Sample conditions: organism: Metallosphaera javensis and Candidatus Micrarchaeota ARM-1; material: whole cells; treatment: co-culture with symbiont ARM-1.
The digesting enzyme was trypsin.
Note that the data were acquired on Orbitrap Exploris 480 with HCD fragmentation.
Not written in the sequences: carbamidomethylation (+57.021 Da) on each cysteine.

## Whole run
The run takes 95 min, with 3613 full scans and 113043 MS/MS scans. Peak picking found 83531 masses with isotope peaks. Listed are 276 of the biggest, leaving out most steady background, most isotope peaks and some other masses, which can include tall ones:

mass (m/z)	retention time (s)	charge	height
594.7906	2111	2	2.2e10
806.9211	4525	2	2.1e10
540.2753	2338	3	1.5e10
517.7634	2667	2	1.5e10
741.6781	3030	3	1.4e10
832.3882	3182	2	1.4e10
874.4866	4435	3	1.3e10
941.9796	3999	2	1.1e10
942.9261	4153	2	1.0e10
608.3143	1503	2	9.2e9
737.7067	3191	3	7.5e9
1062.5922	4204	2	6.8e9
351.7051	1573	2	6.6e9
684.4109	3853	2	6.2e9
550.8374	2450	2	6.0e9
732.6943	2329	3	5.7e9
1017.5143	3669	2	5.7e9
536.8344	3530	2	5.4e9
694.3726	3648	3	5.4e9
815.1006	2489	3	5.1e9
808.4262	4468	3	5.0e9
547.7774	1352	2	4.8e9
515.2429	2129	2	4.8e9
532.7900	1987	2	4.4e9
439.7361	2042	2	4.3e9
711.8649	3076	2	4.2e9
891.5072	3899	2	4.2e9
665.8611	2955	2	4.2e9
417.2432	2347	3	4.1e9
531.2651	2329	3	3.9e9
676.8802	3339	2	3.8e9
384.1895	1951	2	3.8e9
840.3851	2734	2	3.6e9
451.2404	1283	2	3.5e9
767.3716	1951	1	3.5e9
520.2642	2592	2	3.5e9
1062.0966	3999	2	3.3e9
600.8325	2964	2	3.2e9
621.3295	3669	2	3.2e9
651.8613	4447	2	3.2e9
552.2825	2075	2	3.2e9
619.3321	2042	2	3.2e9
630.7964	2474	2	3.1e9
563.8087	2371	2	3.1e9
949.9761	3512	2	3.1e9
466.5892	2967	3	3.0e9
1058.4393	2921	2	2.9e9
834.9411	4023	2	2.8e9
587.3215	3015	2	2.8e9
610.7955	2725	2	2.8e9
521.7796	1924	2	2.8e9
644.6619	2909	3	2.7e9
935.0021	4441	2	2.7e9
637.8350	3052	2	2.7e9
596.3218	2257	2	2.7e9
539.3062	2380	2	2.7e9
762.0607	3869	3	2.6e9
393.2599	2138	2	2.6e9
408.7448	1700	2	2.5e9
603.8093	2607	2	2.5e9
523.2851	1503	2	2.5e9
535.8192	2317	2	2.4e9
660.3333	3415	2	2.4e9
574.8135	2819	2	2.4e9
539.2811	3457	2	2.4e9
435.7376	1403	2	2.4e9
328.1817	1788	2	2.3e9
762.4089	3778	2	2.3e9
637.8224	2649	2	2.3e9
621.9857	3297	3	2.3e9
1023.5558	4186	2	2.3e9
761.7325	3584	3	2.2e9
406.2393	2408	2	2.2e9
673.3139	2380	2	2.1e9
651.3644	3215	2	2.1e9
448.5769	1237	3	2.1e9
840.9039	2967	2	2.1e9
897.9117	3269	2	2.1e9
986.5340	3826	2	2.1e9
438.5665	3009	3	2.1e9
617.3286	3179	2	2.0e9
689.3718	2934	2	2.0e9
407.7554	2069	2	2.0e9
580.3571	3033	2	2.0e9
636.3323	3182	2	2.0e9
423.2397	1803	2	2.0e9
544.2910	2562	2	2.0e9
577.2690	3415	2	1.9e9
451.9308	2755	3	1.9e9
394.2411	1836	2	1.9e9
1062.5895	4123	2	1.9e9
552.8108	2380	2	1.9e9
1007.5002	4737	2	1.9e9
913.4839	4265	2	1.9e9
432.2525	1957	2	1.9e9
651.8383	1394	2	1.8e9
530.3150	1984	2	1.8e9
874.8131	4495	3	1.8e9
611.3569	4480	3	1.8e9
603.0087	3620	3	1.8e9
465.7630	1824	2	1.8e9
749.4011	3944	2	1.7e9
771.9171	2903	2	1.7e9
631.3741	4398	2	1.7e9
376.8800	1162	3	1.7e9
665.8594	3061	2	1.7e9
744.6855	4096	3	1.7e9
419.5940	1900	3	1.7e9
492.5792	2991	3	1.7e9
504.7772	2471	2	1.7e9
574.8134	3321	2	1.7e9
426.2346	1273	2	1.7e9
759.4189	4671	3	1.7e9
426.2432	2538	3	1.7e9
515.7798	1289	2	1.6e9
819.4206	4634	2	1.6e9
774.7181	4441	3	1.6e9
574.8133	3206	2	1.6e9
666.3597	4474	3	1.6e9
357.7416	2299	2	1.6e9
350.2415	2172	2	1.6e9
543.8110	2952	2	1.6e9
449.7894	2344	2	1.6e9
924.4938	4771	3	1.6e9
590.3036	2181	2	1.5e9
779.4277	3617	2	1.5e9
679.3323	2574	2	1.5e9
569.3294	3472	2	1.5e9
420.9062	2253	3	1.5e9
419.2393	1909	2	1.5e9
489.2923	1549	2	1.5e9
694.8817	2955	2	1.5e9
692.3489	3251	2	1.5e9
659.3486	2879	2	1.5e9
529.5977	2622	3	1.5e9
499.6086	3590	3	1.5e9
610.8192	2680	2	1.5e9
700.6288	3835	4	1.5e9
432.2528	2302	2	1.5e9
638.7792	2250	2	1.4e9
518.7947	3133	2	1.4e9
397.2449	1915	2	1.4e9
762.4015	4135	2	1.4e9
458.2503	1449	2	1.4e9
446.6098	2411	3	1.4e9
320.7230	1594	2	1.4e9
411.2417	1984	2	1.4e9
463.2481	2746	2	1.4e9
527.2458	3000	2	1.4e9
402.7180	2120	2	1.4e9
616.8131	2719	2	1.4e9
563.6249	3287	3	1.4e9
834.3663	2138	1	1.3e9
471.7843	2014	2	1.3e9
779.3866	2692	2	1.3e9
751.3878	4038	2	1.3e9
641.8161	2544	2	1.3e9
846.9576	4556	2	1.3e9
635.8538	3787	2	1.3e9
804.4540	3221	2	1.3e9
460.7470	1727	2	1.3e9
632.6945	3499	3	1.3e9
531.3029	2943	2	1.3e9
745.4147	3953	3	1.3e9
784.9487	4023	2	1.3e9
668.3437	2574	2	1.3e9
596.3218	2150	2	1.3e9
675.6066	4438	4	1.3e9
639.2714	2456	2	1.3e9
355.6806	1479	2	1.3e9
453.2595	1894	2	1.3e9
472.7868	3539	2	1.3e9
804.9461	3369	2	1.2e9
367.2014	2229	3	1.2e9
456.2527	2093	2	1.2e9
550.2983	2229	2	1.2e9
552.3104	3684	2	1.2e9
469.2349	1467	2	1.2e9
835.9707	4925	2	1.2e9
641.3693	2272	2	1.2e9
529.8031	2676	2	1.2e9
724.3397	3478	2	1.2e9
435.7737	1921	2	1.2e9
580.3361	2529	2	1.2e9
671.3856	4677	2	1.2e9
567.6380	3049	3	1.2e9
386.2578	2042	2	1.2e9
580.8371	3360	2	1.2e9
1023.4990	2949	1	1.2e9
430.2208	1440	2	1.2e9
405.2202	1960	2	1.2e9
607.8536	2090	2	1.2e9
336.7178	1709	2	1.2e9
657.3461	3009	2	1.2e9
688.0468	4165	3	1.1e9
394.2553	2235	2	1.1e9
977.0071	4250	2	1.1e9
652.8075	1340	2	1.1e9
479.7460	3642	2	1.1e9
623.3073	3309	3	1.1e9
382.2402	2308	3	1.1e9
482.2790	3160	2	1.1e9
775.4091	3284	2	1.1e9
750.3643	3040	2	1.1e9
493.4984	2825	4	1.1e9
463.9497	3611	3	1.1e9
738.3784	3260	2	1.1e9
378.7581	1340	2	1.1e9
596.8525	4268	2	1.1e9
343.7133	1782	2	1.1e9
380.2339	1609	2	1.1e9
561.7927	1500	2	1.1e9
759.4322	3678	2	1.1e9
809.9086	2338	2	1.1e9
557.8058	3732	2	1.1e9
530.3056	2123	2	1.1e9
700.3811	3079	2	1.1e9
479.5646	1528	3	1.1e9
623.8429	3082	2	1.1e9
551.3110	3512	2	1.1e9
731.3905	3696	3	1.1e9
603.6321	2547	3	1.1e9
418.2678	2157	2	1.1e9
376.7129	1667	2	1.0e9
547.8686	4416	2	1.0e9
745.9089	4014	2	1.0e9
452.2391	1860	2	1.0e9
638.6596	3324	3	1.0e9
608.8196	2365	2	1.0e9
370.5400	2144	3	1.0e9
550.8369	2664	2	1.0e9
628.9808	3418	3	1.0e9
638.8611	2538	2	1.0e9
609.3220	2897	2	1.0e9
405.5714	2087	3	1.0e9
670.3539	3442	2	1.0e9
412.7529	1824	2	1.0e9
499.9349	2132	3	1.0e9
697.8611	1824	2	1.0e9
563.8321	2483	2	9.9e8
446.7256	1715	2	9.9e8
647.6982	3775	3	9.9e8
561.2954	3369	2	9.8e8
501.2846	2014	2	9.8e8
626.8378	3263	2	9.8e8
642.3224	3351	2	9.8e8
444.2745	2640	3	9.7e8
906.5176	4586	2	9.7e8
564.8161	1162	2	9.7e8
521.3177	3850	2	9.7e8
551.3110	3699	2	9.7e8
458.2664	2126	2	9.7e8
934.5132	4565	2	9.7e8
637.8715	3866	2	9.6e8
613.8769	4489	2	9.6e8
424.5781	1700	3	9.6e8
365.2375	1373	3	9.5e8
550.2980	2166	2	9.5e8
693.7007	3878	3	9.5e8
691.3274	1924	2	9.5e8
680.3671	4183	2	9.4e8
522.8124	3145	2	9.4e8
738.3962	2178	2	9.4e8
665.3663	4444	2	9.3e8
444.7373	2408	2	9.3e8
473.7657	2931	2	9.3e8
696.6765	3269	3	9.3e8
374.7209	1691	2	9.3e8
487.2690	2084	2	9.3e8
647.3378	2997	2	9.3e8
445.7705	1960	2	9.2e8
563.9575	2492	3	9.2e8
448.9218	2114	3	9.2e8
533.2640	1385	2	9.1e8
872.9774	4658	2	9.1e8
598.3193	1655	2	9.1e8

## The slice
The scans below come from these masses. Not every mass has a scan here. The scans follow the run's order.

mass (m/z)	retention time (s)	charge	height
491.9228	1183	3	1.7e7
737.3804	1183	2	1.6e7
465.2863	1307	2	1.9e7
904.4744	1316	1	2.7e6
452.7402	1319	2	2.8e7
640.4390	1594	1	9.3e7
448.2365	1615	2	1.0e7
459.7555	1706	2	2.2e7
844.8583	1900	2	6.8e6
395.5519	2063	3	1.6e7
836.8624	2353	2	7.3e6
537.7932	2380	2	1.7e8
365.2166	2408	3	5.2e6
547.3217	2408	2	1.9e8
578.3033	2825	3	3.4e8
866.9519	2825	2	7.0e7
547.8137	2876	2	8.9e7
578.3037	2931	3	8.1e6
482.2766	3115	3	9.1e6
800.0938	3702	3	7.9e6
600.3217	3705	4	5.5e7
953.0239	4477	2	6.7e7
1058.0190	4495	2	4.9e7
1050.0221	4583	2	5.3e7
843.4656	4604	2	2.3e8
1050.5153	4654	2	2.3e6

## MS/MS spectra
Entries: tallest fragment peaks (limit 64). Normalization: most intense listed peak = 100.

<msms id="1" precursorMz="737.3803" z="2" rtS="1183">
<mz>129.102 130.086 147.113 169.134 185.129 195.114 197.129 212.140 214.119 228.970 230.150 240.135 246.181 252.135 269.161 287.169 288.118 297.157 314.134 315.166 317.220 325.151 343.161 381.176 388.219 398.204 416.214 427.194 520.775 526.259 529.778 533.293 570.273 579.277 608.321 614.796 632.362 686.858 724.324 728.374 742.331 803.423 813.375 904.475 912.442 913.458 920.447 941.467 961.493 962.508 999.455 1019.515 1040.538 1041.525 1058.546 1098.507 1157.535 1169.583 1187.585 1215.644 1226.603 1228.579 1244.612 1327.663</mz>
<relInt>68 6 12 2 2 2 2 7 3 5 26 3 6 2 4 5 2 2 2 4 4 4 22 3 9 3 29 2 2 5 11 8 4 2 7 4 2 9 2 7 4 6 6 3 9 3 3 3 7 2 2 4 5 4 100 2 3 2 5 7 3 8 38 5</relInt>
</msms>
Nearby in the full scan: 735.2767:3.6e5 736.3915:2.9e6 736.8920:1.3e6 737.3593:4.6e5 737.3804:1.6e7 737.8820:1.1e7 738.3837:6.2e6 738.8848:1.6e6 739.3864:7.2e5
Peptide matches:
1. TKGEPGTGNVSEAVK - confident, 99%
Peak labels: 1058.546 is y11 | 129.102 is y1-H2O | 1244.612 is y13 | 416.214 is b4 | 230.150 is b2 | 147.113 is y1 | 529.778 is y11++ | 686.858 is y14++ | 388.219 is a4 | 533.293 is y5 | 1228.579 is b13 | 961.493 is y10 | 212.140 is b2-H2O | 728.374 is prec-H2O++ | 803.423 is y8 | 246.181 is y2 | 130.086 is y1-NH3 | 526.259 is int. PGTGNV | 287.169 is b3 | 1187.585 is y12 | 1327.663 is b14 | 1040.538 is y11-H2O | 317.220 is y3 | 1041.525 is y11-NH3 | 315.166 is int. KGE | 269.161 is b3-H2O | 570.273 is b12-H2O++ | 614.796 is b13++ | 398.204 is b4-H2O | 904.475 is y9 | 941.467 is b10 | 1157.535 is b12 | 214.119 is int. NV | 1226.603 is y13-H2O | 427.194 is int. PGTGN | 579.277 is b12++ | 297.157 is int. KGE-H2O | 288.118 is int. SEA | 632.362 is y6 | 1169.583 is y12-H2O | 520.775 is y11-H2O++

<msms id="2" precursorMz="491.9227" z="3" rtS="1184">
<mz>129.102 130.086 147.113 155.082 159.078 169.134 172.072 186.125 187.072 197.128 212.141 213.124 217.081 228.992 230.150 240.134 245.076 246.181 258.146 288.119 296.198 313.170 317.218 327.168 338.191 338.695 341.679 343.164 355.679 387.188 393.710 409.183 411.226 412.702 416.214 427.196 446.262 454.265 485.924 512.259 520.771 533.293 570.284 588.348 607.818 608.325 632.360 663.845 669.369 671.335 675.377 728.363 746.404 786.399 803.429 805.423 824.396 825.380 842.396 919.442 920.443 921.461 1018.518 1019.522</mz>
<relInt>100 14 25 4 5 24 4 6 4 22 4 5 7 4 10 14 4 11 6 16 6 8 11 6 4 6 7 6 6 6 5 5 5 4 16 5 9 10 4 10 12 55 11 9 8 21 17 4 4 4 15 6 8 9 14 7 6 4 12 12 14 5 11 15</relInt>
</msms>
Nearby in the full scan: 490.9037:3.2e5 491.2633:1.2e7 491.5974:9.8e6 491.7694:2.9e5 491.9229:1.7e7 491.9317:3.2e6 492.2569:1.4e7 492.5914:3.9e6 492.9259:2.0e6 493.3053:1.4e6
The same neutral mass as scan 1, at another charge and at about the same time. Shared peaks include that scan's b2, b4, y1, y2, y3, y5, y6 and y8.
Peptide matches:
1. TKGEPGTGNVSEAVK - confident, 99%
Peak labels: 129.102 is y1-H2O | 533.293 is y5 | 147.113 is y1 | 632.360 is y6 | 416.214 is b4 | 288.119 is int. SEA | 130.086 is y1-NH3 | 803.429 is y8 | 520.771 is y11-H2O++ | 842.396 is b9 | 246.181 is y2 | 570.284 is b6 | 317.218 is y3 | 230.150 is b2 | 786.399 is y8-NH3 | 446.262 is y4 | 746.404 is y7 | 217.081 is int. SE | 728.363 is b8 | 355.679 is b8-H2O++ | 387.188 is int. VSEA | 327.168 is b7-H2O++ | 824.396 is b9-H2O | 258.146 is y5-H2O++ | 186.125 is int. KG | 159.078 is int. GT | 213.124 is b2-NH3 | 427.196 is int. PGTGN | 172.072 is int. GN | 671.335 is b7 | 212.141 is b2-H2O | 485.924 is prec-H2O+++ | 187.072 is int. GE | 155.082 is int. PG | 825.380 is b9-NH3 | 412.702 is b9-H2O++

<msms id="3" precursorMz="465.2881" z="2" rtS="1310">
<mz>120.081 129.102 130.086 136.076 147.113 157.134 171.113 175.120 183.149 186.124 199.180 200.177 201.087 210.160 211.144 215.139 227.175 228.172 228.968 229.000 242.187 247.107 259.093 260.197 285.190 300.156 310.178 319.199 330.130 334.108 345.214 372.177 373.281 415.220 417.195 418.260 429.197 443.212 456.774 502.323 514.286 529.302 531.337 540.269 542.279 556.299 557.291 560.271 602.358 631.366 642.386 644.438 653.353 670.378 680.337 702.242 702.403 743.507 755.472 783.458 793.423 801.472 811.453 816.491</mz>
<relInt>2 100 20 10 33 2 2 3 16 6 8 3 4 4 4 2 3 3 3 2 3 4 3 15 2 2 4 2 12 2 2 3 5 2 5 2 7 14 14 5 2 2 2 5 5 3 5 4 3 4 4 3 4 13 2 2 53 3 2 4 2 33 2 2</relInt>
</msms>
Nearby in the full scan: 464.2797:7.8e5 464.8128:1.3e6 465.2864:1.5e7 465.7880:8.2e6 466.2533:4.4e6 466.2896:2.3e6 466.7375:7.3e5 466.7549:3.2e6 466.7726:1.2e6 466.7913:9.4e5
Peptide matches:
1. KVAEEIIK - confident, 99%
Peak labels: 129.102 is y1-H2O | 702.403 is y6 | 801.472 is y7 | 147.113 is y1 | 130.086 is y1-NH3 | 260.197 is y2 | 443.212 is int. AEEI | 456.774 is prec-NH3++ | 670.378 is b6 | 330.130 is int. AEE | 199.180 is int. II-CO | 429.197 is int. VAEE | 502.323 is y4 | 557.291 is b5 | 540.269 is b5-NH3 | 373.281 is y3 | 631.366 is y5 | 642.386 is a6 | 653.353 is b6-NH3 | 211.144 is b2-NH3 | 201.087 is int. AE | 783.458 is b7 | 210.160 is b2-H2O | 228.172 is b2 | 227.175 is int. II | 259.093 is int. EE | 200.177 is a2 | 242.187 is y2-H2O | 372.177 is int. EEI | 171.113 is int. VA | 300.156 is int. VAE

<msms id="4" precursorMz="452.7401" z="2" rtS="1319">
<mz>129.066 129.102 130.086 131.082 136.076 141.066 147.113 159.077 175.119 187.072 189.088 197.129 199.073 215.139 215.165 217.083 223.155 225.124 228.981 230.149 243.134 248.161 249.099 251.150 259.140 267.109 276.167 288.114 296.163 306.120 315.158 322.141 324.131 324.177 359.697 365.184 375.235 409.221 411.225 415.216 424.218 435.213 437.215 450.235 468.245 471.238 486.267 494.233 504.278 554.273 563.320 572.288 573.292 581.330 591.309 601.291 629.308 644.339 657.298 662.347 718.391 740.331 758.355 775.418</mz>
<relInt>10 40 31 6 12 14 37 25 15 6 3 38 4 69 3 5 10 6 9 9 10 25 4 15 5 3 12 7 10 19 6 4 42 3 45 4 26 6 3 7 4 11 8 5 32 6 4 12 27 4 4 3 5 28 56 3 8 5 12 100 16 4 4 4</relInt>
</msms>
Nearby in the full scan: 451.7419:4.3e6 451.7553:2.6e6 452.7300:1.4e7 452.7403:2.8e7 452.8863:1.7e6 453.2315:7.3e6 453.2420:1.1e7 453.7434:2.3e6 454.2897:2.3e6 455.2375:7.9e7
Peptide matches:
1. EIASEVTR - confident, 99%
Peak labels: 662.347 is y6 | 215.139 is a2 | 591.309 is y5 | 504.278 is y4 | 375.235 is y3 | 175.119 is y1 | 276.167 is y2 | 243.134 is b2 | 629.308 is b6 | 225.124 is b2-H2O | 644.339 is y6-H2O | 259.140 is y2-NH3 | 486.267 is y4-H2O

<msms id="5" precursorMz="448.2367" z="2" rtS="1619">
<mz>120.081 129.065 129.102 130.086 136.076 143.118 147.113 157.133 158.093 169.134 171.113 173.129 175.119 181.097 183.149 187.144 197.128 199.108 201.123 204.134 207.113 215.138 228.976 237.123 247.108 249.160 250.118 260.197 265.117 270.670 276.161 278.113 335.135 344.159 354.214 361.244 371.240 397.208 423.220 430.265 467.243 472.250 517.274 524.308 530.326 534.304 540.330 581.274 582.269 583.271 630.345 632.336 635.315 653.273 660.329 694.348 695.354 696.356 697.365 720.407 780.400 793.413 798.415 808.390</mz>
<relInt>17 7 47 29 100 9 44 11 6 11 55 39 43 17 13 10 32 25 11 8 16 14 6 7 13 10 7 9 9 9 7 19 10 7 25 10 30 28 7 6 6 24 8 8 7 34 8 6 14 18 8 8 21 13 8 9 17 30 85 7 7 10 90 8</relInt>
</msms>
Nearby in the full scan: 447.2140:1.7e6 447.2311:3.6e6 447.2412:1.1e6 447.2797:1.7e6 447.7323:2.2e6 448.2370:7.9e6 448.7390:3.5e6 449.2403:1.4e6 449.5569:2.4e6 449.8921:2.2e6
Peptide matches:
1. PTYYPVR - probable, 90%
Peak labels: 136.076 is immonium Y | 798.415 is y6 | 697.365 is y5 | 171.113 is a2 | 175.119 is y1 | 534.304 is y4 | 197.128 is int. PV | 371.240 is y3 | 199.108 is b2 | 354.214 is y3-NH3 | 181.097 is b2-H2O | 247.108 is int. TY-H2O | 169.134 is int. PV-CO | 265.117 is int. TY | 517.274 is y4-NH3 | 344.159 is b3-H2O | 237.123 is int. TY-CO | 780.400 is y6-H2O | 158.093 is y1-NH3

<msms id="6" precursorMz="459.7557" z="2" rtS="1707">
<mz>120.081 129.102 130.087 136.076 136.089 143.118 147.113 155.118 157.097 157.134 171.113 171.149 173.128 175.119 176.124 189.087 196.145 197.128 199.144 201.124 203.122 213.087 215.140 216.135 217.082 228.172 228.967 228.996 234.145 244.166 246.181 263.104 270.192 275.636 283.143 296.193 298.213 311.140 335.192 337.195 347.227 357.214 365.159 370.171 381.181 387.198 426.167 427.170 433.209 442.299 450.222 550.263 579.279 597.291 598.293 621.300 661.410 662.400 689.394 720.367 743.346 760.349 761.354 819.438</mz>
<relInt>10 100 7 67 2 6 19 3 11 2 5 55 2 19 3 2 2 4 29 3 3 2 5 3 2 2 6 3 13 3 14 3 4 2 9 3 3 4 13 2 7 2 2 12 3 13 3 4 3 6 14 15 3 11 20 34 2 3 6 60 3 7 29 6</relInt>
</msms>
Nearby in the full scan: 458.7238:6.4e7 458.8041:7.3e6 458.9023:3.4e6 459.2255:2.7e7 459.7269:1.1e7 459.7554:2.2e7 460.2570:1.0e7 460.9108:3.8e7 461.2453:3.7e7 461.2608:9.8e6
Peptide matches:
1. VVVAYPDR - confident, 99%
Peak labels: 136.076 is immonium Y | 720.367 is y6 | 171.149 is a2 | 621.300 is y5 | 199.144 is b2 | 175.119 is y1 | 550.263 is y4 | 387.198 is y3 | 370.171 is y3-NH3 | 143.118 is int. VA-CO | 819.438 is y7 | 171.113 is int. VA | 298.213 is b3 | 176.124 is y1 isotope | 275.636 is y4++ | 213.087 is int. PD

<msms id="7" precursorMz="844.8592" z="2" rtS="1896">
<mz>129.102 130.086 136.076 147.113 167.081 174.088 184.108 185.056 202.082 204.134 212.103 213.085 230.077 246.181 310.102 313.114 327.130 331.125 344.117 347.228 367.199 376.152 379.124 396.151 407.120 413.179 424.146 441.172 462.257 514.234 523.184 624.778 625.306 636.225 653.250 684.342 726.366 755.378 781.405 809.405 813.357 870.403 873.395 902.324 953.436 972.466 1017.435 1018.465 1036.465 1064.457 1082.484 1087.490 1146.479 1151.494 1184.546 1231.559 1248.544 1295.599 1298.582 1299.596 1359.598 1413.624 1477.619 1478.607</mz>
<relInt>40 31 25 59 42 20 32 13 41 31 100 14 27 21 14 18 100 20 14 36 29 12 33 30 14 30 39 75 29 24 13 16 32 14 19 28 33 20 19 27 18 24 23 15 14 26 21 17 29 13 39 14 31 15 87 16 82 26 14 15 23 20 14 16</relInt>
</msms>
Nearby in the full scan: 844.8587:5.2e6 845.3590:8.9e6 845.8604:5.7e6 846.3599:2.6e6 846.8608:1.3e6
Peptide matches:
1. PNDNPDYM(ox)TYDTVK - confident, 99%
Peak labels: 327.130 is b3 | 212.103 is b2 | 1184.546 is y10-CH4SO | 1248.544 is y10 | 441.172 is b4 | 147.113 is y1 | 202.082 is int. ND-CO | 129.102 is y1-H2O | 424.146 is b4-NH3 | 347.228 is y3 | 726.366 is y6 | 184.108 is a2 | 130.086 is y1-NH3 | 413.179 is a4 | 462.257 is y4 | 1036.465 is y8 | 809.405 is y7-CH4SO | 230.077 is int. ND | 972.466 is y8-CH4SO | 136.076 is immonium Y | 873.395 is y7 | 246.181 is y2 | 1413.624 is y12-CH4SO | 653.250 is b6 | 1018.465 is y8-H2O | 1478.607 is b13-CH4SO | 624.778 is y10++ | 1151.494 is y9 | 1299.596 is y11-CH4SO isotope | 310.102 is b3-NH3 | 344.117 is int. NDN | 1477.619 is y12 | 636.225 is b6-NH3 | 1298.582 is y11-CH4SO | 213.085 is int. PD | 1087.490 is y9-CH4SO | 523.184 is int. PDYM(ox) | 376.152 is int. PDY

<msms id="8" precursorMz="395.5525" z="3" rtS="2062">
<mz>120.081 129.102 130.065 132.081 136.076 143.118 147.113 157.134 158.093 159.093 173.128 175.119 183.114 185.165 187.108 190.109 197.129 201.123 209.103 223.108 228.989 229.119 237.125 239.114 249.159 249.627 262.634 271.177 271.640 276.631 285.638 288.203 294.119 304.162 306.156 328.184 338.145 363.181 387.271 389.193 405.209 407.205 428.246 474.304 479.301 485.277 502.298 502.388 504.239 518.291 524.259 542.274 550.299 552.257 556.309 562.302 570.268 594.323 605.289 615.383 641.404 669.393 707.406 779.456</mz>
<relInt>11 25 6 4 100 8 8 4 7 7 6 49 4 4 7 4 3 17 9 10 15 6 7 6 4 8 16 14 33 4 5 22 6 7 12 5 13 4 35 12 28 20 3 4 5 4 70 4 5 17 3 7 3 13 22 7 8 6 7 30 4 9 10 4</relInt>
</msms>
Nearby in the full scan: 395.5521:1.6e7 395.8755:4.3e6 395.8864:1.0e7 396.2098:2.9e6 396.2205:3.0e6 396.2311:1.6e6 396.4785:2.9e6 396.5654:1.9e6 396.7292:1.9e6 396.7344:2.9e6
Peptide matches:
1. PAHTYLDVIR - confident, 99%
Peak labels: 136.076 is immonium Y | 502.298 is y4 | 175.119 is y1 | 387.271 is y3 | 615.383 is y5 | 288.203 is y2 | 407.205 is b4 | 201.123 is int. LD-CO | 271.177 is y2-NH3 | 552.257 is b5-H2O | 389.193 is b4-H2O | 306.156 is b3 | 209.103 is int. AH | 570.268 is b5 | 158.093 is y1-NH3 | 542.274 is a5 | 239.114 is int. HT | 229.119 is int. LD | 328.184 is int. LDV | 285.638 is b5++ | 276.631 is b5-H2O++ | 485.277 is y4-NH3

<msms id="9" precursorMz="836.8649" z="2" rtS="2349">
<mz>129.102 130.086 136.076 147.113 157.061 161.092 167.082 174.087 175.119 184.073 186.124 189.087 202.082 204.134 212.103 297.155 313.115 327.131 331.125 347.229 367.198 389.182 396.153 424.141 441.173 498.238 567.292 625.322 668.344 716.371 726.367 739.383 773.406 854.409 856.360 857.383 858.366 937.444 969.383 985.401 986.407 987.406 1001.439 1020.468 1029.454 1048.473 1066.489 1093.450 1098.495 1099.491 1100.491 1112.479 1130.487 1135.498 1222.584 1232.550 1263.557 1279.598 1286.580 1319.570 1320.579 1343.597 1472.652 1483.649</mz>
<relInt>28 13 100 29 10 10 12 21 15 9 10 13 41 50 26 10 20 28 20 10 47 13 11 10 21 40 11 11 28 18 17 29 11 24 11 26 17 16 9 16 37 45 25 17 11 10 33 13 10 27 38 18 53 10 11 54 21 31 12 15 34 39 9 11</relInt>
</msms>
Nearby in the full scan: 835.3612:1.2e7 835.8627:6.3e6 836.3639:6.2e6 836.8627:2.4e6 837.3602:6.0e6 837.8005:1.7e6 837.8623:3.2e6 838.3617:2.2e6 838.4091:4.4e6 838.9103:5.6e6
Against scan 7, this peptide measures about 15.99 Da lighter. The peaks in common include scan 7's b2, b3, b4, y1, y3 and y6. Moved by the same mass: that scan's y8 to 1020.468, y9 to 1135.498, y10 to 1232.550.
Peptide matches:
1. PNDNPDYMTYDTVK - confident, 99%
Peak labels: 136.076 is immonium Y | 1232.550 is y10 | 147.113 is y1 | 129.102 is y1-H2O | 327.131 is b3 | 212.103 is b2 | 441.173 is b4 | 1020.468 is y8 | 726.367 is y6 | 130.086 is y1-NH3 | 625.322 is y5 | 347.229 is y3 | 1135.498 is y9

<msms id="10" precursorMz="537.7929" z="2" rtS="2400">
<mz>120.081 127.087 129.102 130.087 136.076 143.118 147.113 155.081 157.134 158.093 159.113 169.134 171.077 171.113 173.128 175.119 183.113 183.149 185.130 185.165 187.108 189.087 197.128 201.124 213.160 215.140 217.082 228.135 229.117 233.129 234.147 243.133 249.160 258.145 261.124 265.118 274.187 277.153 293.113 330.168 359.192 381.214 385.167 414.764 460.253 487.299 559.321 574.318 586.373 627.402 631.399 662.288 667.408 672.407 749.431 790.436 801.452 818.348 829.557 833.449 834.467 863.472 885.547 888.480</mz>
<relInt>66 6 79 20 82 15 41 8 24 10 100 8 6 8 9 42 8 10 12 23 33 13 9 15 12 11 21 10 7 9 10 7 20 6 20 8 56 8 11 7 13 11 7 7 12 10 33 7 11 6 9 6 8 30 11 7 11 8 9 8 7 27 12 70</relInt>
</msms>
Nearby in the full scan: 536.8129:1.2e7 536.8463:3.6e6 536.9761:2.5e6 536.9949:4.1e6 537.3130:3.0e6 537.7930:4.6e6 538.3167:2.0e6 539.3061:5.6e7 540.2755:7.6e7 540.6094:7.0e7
Peptide matches: unknown

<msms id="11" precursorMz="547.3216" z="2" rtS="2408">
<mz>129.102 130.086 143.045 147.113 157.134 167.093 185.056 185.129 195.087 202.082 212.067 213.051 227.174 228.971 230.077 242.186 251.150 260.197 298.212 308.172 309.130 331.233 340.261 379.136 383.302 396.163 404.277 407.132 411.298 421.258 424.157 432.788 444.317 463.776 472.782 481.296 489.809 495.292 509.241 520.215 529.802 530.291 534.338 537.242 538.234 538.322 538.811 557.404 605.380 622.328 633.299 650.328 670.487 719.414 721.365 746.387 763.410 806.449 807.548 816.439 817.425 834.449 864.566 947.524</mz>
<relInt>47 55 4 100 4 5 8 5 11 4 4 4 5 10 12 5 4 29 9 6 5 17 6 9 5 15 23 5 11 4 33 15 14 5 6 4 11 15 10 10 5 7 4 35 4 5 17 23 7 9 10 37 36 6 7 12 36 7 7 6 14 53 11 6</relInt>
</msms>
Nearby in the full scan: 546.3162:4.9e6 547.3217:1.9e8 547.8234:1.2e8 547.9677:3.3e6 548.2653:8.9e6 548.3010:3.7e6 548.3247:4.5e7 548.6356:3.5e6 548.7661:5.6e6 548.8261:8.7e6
Peptide matches:
1. DNGHLLLAIK - confident, 99%
Peak labels: 147.113 is y1 | 130.086 is y1-NH3 | 834.449 is b8 | 129.102 is y1-H2O | 650.328 is b6 | 763.410 is b7 | 670.487 is y6 | 537.242 is b5 | 424.157 is b4 | 260.197 is y2 | 557.404 is y5 | 404.277 is y7++ | 331.233 is y3 | 538.811 is prec-NH3++ | 432.788 is y8++ | 396.163 is a4 | 444.317 is y4 | 817.425 is b8-NH3 | 230.077 is b2 | 746.387 is b7-NH3 | 195.087 is int. GH | 489.809 is y9++ | 864.566 is y8 | 411.298 is int. LLLA | 633.299 is b6-NH3 | 520.215 is b5-NH3 | 298.212 is int. LLA | 622.328 is a6 | 807.548 is y7 | 806.449 is a8 | 340.261 is int. LLL | 308.172 is int. GHL | 816.439 is b8-H2O | 947.524 is b9 | 407.132 is b4-NH3 | 167.093 is int. GH-CO | 242.186 is y2-H2O | 538.322 is prec-H2O++ | 185.129 is int. LA | 309.130 is int. NGH | 227.174 is int. LL | 212.067 is b2-H2O | 157.134 is int. LA-CO | 481.296 is y9-NH3++ | 202.082 is a2 | 251.150 is int. HL | 421.258 is int. GHLL | 213.051 is b2-NH3

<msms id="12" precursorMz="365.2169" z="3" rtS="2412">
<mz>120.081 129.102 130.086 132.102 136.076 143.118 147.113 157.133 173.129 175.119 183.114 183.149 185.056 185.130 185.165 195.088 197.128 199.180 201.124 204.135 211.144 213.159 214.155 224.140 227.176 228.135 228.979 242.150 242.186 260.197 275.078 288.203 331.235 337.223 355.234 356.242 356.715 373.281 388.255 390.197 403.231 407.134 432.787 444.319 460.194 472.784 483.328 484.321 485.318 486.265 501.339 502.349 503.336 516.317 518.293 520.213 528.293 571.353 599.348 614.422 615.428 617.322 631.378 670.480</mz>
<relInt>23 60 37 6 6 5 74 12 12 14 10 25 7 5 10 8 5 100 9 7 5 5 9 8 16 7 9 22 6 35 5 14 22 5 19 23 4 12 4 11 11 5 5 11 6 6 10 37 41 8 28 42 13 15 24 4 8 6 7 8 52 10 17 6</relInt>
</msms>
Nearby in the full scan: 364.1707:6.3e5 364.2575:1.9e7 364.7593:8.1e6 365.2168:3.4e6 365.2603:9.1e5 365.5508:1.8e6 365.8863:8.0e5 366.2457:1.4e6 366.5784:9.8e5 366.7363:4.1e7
Same neutral mass as scan 11, in a different charge state and at about the same time. The peaks in common include that scan's y1, y2, y3, y4, y6 and y8++.
Peptide matches:
1. DNGHLLLAIK - confident, 99%
Peak labels: 147.113 is y1 | 129.102 is y1-H2O | 130.086 is y1-NH3 | 260.197 is y2 | 331.235 is y3 | 444.319 is y4 | 242.186 is y2-H2O | 670.480 is y6 | 432.787 is y8++ | 407.134 is b4-NH3 | 520.213 is b5-NH3

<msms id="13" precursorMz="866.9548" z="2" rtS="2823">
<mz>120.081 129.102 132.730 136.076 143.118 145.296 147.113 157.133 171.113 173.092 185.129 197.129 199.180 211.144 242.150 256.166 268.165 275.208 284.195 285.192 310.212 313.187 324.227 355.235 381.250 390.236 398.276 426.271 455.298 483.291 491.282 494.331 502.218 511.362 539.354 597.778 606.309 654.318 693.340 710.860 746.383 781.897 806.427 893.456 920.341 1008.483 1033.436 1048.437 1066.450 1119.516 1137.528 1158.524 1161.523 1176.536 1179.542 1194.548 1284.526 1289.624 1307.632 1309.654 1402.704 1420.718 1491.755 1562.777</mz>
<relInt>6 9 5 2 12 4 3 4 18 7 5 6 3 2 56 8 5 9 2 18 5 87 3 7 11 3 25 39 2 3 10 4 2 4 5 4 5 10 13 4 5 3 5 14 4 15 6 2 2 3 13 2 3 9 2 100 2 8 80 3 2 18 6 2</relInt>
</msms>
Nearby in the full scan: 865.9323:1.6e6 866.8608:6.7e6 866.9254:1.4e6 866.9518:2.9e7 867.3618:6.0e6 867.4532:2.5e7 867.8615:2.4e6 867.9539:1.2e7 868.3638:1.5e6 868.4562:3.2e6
Peptide matches:
1. GLAAIIGEDSLSDTDKK - confident, 99%
Peak labels: 1194.548 is y11 | 313.187 is b4 | 1307.632 is y12 | 242.150 is b3 | 426.271 is b5 | 398.276 is a5 | 1420.718 is y13 | 285.192 is a4 | 171.113 is b2 | 1008.483 is y9 | 893.456 is y8 | 693.340 is y6 | 1137.528 is y10 | 143.118 is a2 | 491.282 is y4 | 654.318 is y12++ | 275.208 is y2 | 1176.536 is y11-H2O | 129.102 is y1-H2O | 256.166 is int. LAA | 1289.624 is y12-H2O | 355.235 is int. AIIG | 1491.755 is y14 | 539.354 is b6 | 806.427 is y7 | 606.309 is y5 | 185.129 is int. LA | 746.383 is y14++ | 511.362 is a6 | 157.133 is int. LA-CO | 710.860 is y13++ | 597.778 is y11++ | 390.236 is y3 | 147.113 is y1 | 1119.516 is y10-H2O | 781.897 is y15++ | 1562.777 is y15 | 284.195 is int. IIG | 1402.704 is y13-H2O

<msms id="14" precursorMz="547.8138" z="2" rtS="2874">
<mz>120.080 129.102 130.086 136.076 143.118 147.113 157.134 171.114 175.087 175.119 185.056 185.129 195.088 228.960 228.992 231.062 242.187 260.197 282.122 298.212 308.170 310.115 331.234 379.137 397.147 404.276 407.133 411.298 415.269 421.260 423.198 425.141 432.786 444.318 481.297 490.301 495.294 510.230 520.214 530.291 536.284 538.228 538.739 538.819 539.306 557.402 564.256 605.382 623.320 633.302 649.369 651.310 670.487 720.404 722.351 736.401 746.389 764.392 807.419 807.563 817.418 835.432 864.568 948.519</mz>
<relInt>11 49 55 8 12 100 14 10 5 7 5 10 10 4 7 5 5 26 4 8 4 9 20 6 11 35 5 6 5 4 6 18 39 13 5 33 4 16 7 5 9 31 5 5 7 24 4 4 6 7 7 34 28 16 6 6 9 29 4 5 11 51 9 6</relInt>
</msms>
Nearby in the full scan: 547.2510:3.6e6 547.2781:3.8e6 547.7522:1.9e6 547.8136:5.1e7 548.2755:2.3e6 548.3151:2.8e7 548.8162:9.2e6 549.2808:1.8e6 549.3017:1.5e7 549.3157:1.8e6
Relative to scan 12, the neutral mass is about 0.98 Da heavier. Shared peaks include that scan's y1, y2, y3, y4, y6 and y8++.
Peptide matches:
1. DN(deam)GHLLLAIK - confident, 99%
Peak labels: 147.113 is y1 | 130.086 is y1-NH3 | 835.432 is b8 | 129.102 is y1-H2O | 432.786 is y8++ | 404.276 is y7++ | 651.310 is b6 | 490.301 is y9++ | 538.228 is b5 | 764.392 is b7 | 670.487 is y6 | 260.197 is y2 | 557.402 is y5 | 331.234 is y3 | 425.141 is b4 | 510.230 is a5 | 157.134 is int. LA-CO | 444.318 is y4 | 397.147 is a4 | 817.418 is b8-H2O | 195.088 is int. GH | 185.129 is int. LA | 864.568 is y8 | 310.115 is int. N(deam)GH | 746.389 is b7-H2O | 298.212 is int. LLA | 633.302 is b6-H2O | 520.214 is b5-H2O | 539.306 is prec-NH3++ | 948.519 is b9 | 411.298 is int. LLLA | 423.198 is int. N(deam)GHL | 736.401 is a7 | 242.187 is y2-H2O | 407.133 is b4-H2O | 231.062 is b2 | 308.170 is int. GHL

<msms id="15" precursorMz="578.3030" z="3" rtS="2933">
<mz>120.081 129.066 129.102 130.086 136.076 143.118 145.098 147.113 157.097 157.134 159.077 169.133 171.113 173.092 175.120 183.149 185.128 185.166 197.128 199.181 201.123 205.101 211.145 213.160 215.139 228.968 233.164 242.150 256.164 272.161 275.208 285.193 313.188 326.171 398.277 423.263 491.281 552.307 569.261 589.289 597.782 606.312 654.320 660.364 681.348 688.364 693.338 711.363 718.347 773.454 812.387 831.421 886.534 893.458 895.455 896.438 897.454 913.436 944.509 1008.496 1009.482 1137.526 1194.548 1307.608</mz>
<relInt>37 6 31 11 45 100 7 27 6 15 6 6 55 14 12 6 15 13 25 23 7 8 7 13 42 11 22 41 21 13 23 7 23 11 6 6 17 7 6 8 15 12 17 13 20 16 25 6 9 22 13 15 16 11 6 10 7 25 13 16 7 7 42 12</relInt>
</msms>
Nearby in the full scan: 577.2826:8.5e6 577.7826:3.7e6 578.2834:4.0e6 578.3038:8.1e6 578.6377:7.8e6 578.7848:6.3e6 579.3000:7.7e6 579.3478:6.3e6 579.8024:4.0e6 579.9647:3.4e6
Same neutral mass as scan 13, in a different charge state, but 2 min later. Recurring here: that scan's y4, y5, y6, y8, y10, y11, y11++ and y12++.
Peptide matches:
1. GLAAIIGEDSLSDTDKK - confident, 99%
Peak labels: 143.118 is a2 | 171.113 is b2 | 1194.548 is y11 | 242.150 is b3 | 129.102 is y1-H2O | 147.113 is y1 | 693.338 is y6 | 275.208 is y2 | 313.188 is b4 | 256.164 is int. LAA | 491.281 is y4 | 654.320 is y12++ | 185.128 is int. LA | 157.134 is int. LA-CO | 597.782 is y11++ | 606.312 is y5 | 130.086 is y1-NH3 | 893.458 is y8 | 589.289 is y5-NH3 | 201.123 is int. SL | 285.193 is a4 | 1137.526 is y10 | 569.261 is y10++

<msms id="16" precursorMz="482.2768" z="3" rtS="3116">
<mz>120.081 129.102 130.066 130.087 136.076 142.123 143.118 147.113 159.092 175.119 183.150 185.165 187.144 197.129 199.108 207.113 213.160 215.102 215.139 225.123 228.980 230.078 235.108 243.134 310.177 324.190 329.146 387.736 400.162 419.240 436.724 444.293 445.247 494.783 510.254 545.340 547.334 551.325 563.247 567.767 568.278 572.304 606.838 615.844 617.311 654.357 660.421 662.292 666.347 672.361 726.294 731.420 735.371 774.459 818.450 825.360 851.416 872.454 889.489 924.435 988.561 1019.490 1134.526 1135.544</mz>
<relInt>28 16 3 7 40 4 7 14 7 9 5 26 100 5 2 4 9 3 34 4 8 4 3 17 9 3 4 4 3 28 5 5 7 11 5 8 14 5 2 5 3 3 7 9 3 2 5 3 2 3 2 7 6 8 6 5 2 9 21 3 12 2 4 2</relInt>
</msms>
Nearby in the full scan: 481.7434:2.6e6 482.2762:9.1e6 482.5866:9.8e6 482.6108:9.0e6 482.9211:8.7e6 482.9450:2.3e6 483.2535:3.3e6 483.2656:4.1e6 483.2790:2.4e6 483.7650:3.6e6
Peptide matches:
1. TIELVDNLKPFR - confident, 99%
Peak labels: 187.144 is a2 | 215.139 is b2 | 120.081 is immonium F | 419.240 is y3 | 185.165 is int. LV-CO | 889.489 is y7 | 243.134 is int. IE | 547.334 is y4 | 988.561 is y8 | 494.783 is y8++ | 615.844 is y10++ | 872.454 is y7-NH3 | 213.160 is int. LV | 175.119 is y1 | 774.459 is y6 | 445.247 is y7++ | 606.838 is y10-H2O++ | 660.421 is y5 | 197.129 is b2-H2O | 551.325 is y9++ | 387.736 is y6++ | 225.123 is int. IE-H2O | 329.146 is int. VDN | 230.078 is int. DN | 215.102 is int. VD

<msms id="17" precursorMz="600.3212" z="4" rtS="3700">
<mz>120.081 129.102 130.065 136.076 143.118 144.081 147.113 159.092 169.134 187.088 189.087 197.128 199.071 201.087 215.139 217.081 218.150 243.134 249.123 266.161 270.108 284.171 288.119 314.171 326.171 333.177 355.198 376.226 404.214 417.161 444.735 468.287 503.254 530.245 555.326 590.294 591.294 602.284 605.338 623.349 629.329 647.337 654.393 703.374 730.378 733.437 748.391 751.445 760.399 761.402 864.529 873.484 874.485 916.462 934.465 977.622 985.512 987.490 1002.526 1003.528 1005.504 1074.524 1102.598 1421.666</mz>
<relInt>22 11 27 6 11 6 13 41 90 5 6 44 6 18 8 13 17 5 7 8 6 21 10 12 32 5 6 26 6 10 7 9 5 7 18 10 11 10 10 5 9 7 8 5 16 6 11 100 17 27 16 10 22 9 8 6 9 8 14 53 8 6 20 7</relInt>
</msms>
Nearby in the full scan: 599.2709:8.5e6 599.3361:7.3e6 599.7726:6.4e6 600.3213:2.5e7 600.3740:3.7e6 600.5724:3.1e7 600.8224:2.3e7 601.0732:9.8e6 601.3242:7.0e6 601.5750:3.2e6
Peptide matches: no confident match

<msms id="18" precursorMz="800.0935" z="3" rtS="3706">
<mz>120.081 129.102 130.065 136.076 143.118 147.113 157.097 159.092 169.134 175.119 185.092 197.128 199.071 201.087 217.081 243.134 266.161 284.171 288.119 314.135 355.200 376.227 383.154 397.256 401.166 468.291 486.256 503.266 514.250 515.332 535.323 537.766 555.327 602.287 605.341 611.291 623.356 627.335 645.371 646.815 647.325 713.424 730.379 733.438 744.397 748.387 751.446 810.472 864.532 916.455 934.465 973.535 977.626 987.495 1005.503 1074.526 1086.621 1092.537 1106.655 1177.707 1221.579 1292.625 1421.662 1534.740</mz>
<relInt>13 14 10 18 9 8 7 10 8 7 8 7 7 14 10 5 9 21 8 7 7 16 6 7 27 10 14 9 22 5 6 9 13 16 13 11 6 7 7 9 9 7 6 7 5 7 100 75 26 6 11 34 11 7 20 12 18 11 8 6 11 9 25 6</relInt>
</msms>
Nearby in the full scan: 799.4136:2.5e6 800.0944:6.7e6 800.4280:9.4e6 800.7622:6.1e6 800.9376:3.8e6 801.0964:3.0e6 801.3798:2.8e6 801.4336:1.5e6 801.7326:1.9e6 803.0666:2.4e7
Peptide matches:
1. EFIK(me)DTWASEAEIIPVSALHK - possible, 45%
2. EFIKD(me)TWASEAEIIPVSALHK - unlikely, 30%
3. E(me)FIKDTWASEAEIIPVSALHK - unlikely, 15%
The doubt is over which residue is modified.
Peak labels, taking the likeliest candidate: 751.446 is y7 | 864.532 is y8 | 1421.662 is b12 | 284.171 is y2 | 1005.503 is b8 | 602.287 is b10-H2O++ | 376.227 is y7++ | 201.087 is int. EA | 129.102 is y1-H2O | 120.081 is immonium F | 605.341 is int. PVSALH | 555.327 is y5 | 1074.526 is b9-H2O | 977.626 is y9 | 1221.579 is b10 | 1092.537 is b9 | 611.291 is b10++ | 934.465 is b7 | 217.081 is int. DT | 468.291 is y4 | 159.092 is immonium W | 266.161 is y2-H2O | 1292.625 is b11 | 537.766 is b9-H2O++ | 646.815 is b11++ | 1106.655 is y10 | 169.134 is int. PV-CO | 288.119 is int. ASE | 147.113 is y1 | 748.387 is b6 | 355.200 is int. PVSA | 199.071 is int. DT-H2O | 987.495 is b8-H2O | 197.128 is int. PV | 397.256 is y3 | 733.438 is y7-H2O | 916.455 is b7-H2O | 1534.740 is b13 | 1177.707 is y11 | 730.379 is b6-H2O | 243.134 is int. EI

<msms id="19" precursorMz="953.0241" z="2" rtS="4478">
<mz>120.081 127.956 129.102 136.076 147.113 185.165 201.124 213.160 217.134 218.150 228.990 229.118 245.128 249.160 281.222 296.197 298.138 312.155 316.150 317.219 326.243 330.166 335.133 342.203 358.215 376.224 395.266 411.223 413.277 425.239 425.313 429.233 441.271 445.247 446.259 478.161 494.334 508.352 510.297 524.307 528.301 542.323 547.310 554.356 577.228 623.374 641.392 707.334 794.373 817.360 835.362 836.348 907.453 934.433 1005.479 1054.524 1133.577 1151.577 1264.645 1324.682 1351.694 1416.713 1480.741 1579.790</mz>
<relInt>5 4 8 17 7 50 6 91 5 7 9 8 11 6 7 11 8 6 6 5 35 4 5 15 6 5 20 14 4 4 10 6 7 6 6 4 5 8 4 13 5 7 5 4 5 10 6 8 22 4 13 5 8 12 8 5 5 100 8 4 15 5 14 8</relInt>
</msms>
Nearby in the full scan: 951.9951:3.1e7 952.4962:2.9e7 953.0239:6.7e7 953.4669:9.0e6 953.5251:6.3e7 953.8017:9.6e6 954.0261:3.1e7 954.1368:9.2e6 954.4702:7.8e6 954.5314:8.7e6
Peptide matches:
1. LVIVESLPFISCTEVAK - confident, 99%
Peak labels: 1151.577 is y10 | 213.160 is b2 | 185.165 is a2 | 326.243 is b3 | 794.373 is y7 | 342.203 is int. IVE | 1351.694 is y12 | 1480.741 is y13 | 245.128 is int. PF | 623.374 is b6-H2O | 425.313 is b4 | 298.138 is int. VES-H2O | 229.118 is int. VE | 129.102 is y1-H2O | 1579.790 is y14 | 707.334 is y6 | 907.453 is y8 | 147.113 is y1 | 441.271 is int. VIVE | 218.150 is y2 | 312.155 is int. ESL-H2O | 429.233 is y4-NH3 | 446.259 is y4 | 358.215 is int. LPF | 641.392 is b6 | 201.124 is y2-NH3 | 316.150 is int. VES | 445.247 is int. SLPF | 547.310 is y5 | 317.219 is y3 | 1054.524 is y9 | 217.134 is int. PF-CO | 120.081 is immonium F | 1133.577 is y10-H2O | 330.166 is int. ESL | 554.356 is b5 | 478.161 is int. SCTE

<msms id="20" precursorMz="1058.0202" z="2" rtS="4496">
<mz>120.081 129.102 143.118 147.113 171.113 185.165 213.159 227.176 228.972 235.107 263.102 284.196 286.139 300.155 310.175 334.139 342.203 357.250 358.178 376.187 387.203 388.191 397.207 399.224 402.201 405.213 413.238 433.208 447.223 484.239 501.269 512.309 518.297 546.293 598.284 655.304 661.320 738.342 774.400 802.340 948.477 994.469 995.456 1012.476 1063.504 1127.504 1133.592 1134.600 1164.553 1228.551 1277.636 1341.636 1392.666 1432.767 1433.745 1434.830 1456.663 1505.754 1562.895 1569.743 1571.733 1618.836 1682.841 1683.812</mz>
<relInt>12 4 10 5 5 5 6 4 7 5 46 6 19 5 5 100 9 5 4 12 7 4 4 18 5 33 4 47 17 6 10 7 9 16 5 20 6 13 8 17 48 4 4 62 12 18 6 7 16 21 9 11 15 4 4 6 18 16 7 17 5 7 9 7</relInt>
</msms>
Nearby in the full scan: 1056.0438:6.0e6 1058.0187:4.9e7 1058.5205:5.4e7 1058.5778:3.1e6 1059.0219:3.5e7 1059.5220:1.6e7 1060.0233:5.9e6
Peptide matches:
1. FDAIVLDLTDPIM(ox)GNSSYK - confident, 99%
Peak labels: 334.139 is b3 | 1012.476 is y9 | 948.477 is y9-CH4SO | 263.102 is b2 | 1228.551 is y11 | 655.304 is y6 | 1456.663 is y13 | 1127.504 is y10 | 399.224 is int. DAIV | 1569.743 is y14 | 447.223 is b4 | 802.340 is y7 | 546.293 is b5 | 1164.553 is y11-CH4SO | 1505.754 is y14-CH4SO | 1392.666 is y13-CH4SO | 738.342 is y7-CH4SO | 120.081 is immonium F | 1063.504 is y10-CH4SO | 1341.636 is y12 | 518.297 is a5 | 342.203 is int. LDL | 1277.636 is y12-CH4SO | 774.400 is b7 | 284.196 is int. AIV | 213.159 is int. IV | 484.239 is y4 | 185.165 is int. IV-CO | 598.284 is y5 | 147.113 is y1 | 300.155 is int. DAI | 310.175 is y2 | 235.107 is a2 | 994.469 is y9-H2O | 358.178 is int. PIM(ox) | 129.102 is y1-H2O | 995.456 is y9-NH3 | 397.207 is y3

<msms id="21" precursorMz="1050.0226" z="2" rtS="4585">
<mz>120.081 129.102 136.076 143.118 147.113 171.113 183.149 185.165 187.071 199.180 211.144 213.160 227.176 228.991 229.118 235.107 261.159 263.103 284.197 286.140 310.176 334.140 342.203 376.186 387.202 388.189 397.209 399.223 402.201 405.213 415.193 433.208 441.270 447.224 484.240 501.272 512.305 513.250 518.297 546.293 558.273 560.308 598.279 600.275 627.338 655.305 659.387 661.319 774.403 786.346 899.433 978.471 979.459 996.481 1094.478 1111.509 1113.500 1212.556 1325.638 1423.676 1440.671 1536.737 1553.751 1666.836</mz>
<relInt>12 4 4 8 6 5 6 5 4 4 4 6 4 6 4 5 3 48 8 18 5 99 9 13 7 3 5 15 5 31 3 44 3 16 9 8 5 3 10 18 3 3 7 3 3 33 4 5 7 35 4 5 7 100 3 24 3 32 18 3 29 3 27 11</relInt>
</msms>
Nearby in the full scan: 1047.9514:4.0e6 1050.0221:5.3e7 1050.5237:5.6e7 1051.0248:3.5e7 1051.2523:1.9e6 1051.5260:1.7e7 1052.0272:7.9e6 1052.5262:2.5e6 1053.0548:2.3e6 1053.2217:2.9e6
Compared with scan 20, this peptide measures about 16.00 Da lighter. The peaks in common include that scan's b5, b7, y1, y2, y3, y4, y5 and y6. Moved by the same mass: that scan's y7 to 786.346, y9 to 996.481, y10 to 1111.509, y11 to 1212.556, y12 to 1325.638.
Peptide matches:
1. FDAIVLDLTDPIMGNSSYK - confident, 99%
Peak labels: 996.481 is y9 | 334.140 is b3 | 263.103 is b2 | 786.346 is y7 | 655.305 is y6 | 1212.556 is y11 | 1440.671 is y13 | 1553.751 is y14 | 1111.509 is y10 | 1325.638 is y12 | 546.293 is b5 | 447.224 is b4 | 399.223 is int. DAIV | 120.081 is immonium F | 518.297 is a5 | 484.240 is y4 | 342.203 is int. LDL | 284.197 is int. AIV | 598.279 is y5 | 979.459 is y9-NH3 | 774.403 is b7 | 213.160 is int. IV | 183.149 is int. PI-CO | 147.113 is y1 | 235.107 is a2 | 185.165 is int. IV-CO | 397.209 is y3 | 978.471 is y9-H2O | 310.176 is y2 | 136.076 is immonium Y | 899.433 is y8 | 129.102 is y1-H2O | 211.144 is int. PI | 187.071 is int. DA | 229.118 is int. LD | 441.270 is int. IVLD | 1536.737 is y14-NH3 | 1094.478 is y10-NH3 | 513.250 is int. PIMGN

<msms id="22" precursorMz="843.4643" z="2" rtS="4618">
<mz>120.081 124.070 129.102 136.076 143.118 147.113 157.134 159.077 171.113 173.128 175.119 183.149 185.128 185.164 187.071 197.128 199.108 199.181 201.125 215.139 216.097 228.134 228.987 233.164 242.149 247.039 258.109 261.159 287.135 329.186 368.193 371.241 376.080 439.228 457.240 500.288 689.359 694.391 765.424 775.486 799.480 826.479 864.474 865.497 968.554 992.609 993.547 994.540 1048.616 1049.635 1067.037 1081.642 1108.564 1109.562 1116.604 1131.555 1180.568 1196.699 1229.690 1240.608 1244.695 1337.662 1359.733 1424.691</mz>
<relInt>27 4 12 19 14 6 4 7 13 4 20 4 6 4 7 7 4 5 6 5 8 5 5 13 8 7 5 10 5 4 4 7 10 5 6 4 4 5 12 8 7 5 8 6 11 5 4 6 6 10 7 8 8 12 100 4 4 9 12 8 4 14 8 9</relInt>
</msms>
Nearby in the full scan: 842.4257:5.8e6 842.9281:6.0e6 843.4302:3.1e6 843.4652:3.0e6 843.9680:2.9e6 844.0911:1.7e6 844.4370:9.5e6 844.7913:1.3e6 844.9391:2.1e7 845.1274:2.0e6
Peptide matches:
1. GLASQIPEDLFNLIR - confident, 99%
Peak labels: 1116.604 is y9 | 120.081 is immonium F | 175.119 is y1 | 143.118 is a2 | 171.113 is b2 | 1229.690 is y10 | 775.486 is y6 | 242.149 is b3 | 457.240 is b5 | 439.228 is b5-H2O | 287.135 is int. ASQ | 329.186 is b4

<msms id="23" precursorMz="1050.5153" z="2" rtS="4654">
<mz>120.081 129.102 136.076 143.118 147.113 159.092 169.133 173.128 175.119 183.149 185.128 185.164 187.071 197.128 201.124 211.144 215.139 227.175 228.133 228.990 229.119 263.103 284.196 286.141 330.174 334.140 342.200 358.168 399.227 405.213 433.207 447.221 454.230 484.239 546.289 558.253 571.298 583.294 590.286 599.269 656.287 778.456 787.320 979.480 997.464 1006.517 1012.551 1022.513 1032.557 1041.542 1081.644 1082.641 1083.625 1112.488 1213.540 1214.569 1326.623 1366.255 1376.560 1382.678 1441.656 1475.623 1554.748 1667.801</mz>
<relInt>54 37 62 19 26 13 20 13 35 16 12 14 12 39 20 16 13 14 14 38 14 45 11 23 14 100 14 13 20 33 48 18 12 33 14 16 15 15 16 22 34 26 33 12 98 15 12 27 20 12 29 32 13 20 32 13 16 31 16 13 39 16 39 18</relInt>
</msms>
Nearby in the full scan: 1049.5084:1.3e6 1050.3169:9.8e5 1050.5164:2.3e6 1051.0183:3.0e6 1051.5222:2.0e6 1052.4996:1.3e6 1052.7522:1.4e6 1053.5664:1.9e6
Relative to scan 21, the neutral mass is about 0.99 Da heavier. Shared peaks include that scan's b2, b3, b4, b5, y1 and y4. Moved by the same mass: that scan's y5 to 599.269, y6 to 656.287, y7 to 787.320, y9 to 997.464, y10 to 1112.488.
Peptide matches:
1. FDAIVLDLTDPIMGN(deam)SSYK - confident, 99%
Peak labels: 334.140 is b3 | 997.464 is y9 | 136.076 is immonium Y | 120.081 is immonium F | 263.103 is b2 | 197.128 is int. LT-H2O | 1554.748 is y14 | 1441.656 is y13 | 129.102 is y1-H2O | 656.287 is y6 | 484.239 is y4 | 787.320 is y7 | 1213.540 is y11 | 147.113 is y1 | 599.269 is y5 | 1112.488 is y10 | 201.124 is int. LD-CO | 447.221 is b4 | 1326.623 is y12 | 211.144 is int. PI | 183.149 is int. PI-CO | 229.119 is int. LD | 342.200 is int. LDL | 546.289 is b5 | 215.139 is int. LT | 185.128 is int. AI | 187.071 is int. DA | 284.196 is int. AIV

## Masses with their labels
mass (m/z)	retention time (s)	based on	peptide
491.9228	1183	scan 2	TKGEPGTGNVSEAVK
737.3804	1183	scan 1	TKGEPGTGNVSEAVK
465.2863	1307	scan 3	KVAEEIIK
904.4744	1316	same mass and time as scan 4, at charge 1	EIASEVTR
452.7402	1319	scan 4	EIASEVTR
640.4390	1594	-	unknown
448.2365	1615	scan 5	PTYYPVR
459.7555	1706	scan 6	VVVAYPDR
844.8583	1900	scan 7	PNDNPDYM(ox)TYDTVK
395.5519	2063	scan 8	PAHTYLDVIR
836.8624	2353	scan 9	PNDNPDYMTYDTVK
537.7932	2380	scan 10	unknown
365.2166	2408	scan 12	DNGHLLLAIK
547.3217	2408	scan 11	DNGHLLLAIK
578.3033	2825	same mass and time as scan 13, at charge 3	GLAAIIGEDSLSDTDKK
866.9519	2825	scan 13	GLAAIIGEDSLSDTDKK
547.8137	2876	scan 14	DN(deam)GHLLLAIK
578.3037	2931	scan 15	GLAAIIGEDSLSDTDKK
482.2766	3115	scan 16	TIELVDNLKPFR
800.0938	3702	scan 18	EFIK(me)DTWASEAEIIPVSALHK (site uncertain)
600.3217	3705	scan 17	unknown
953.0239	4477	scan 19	LVIVESLPFISCTEVAK
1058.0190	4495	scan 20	FDAIVLDLTDPIM(ox)GNSSYK
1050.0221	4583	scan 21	FDAIVLDLTDPIMGNSSYK
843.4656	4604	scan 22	GLASQIPEDLFNLIR
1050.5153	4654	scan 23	FDAIVLDLTDPIMGN(deam)SSYK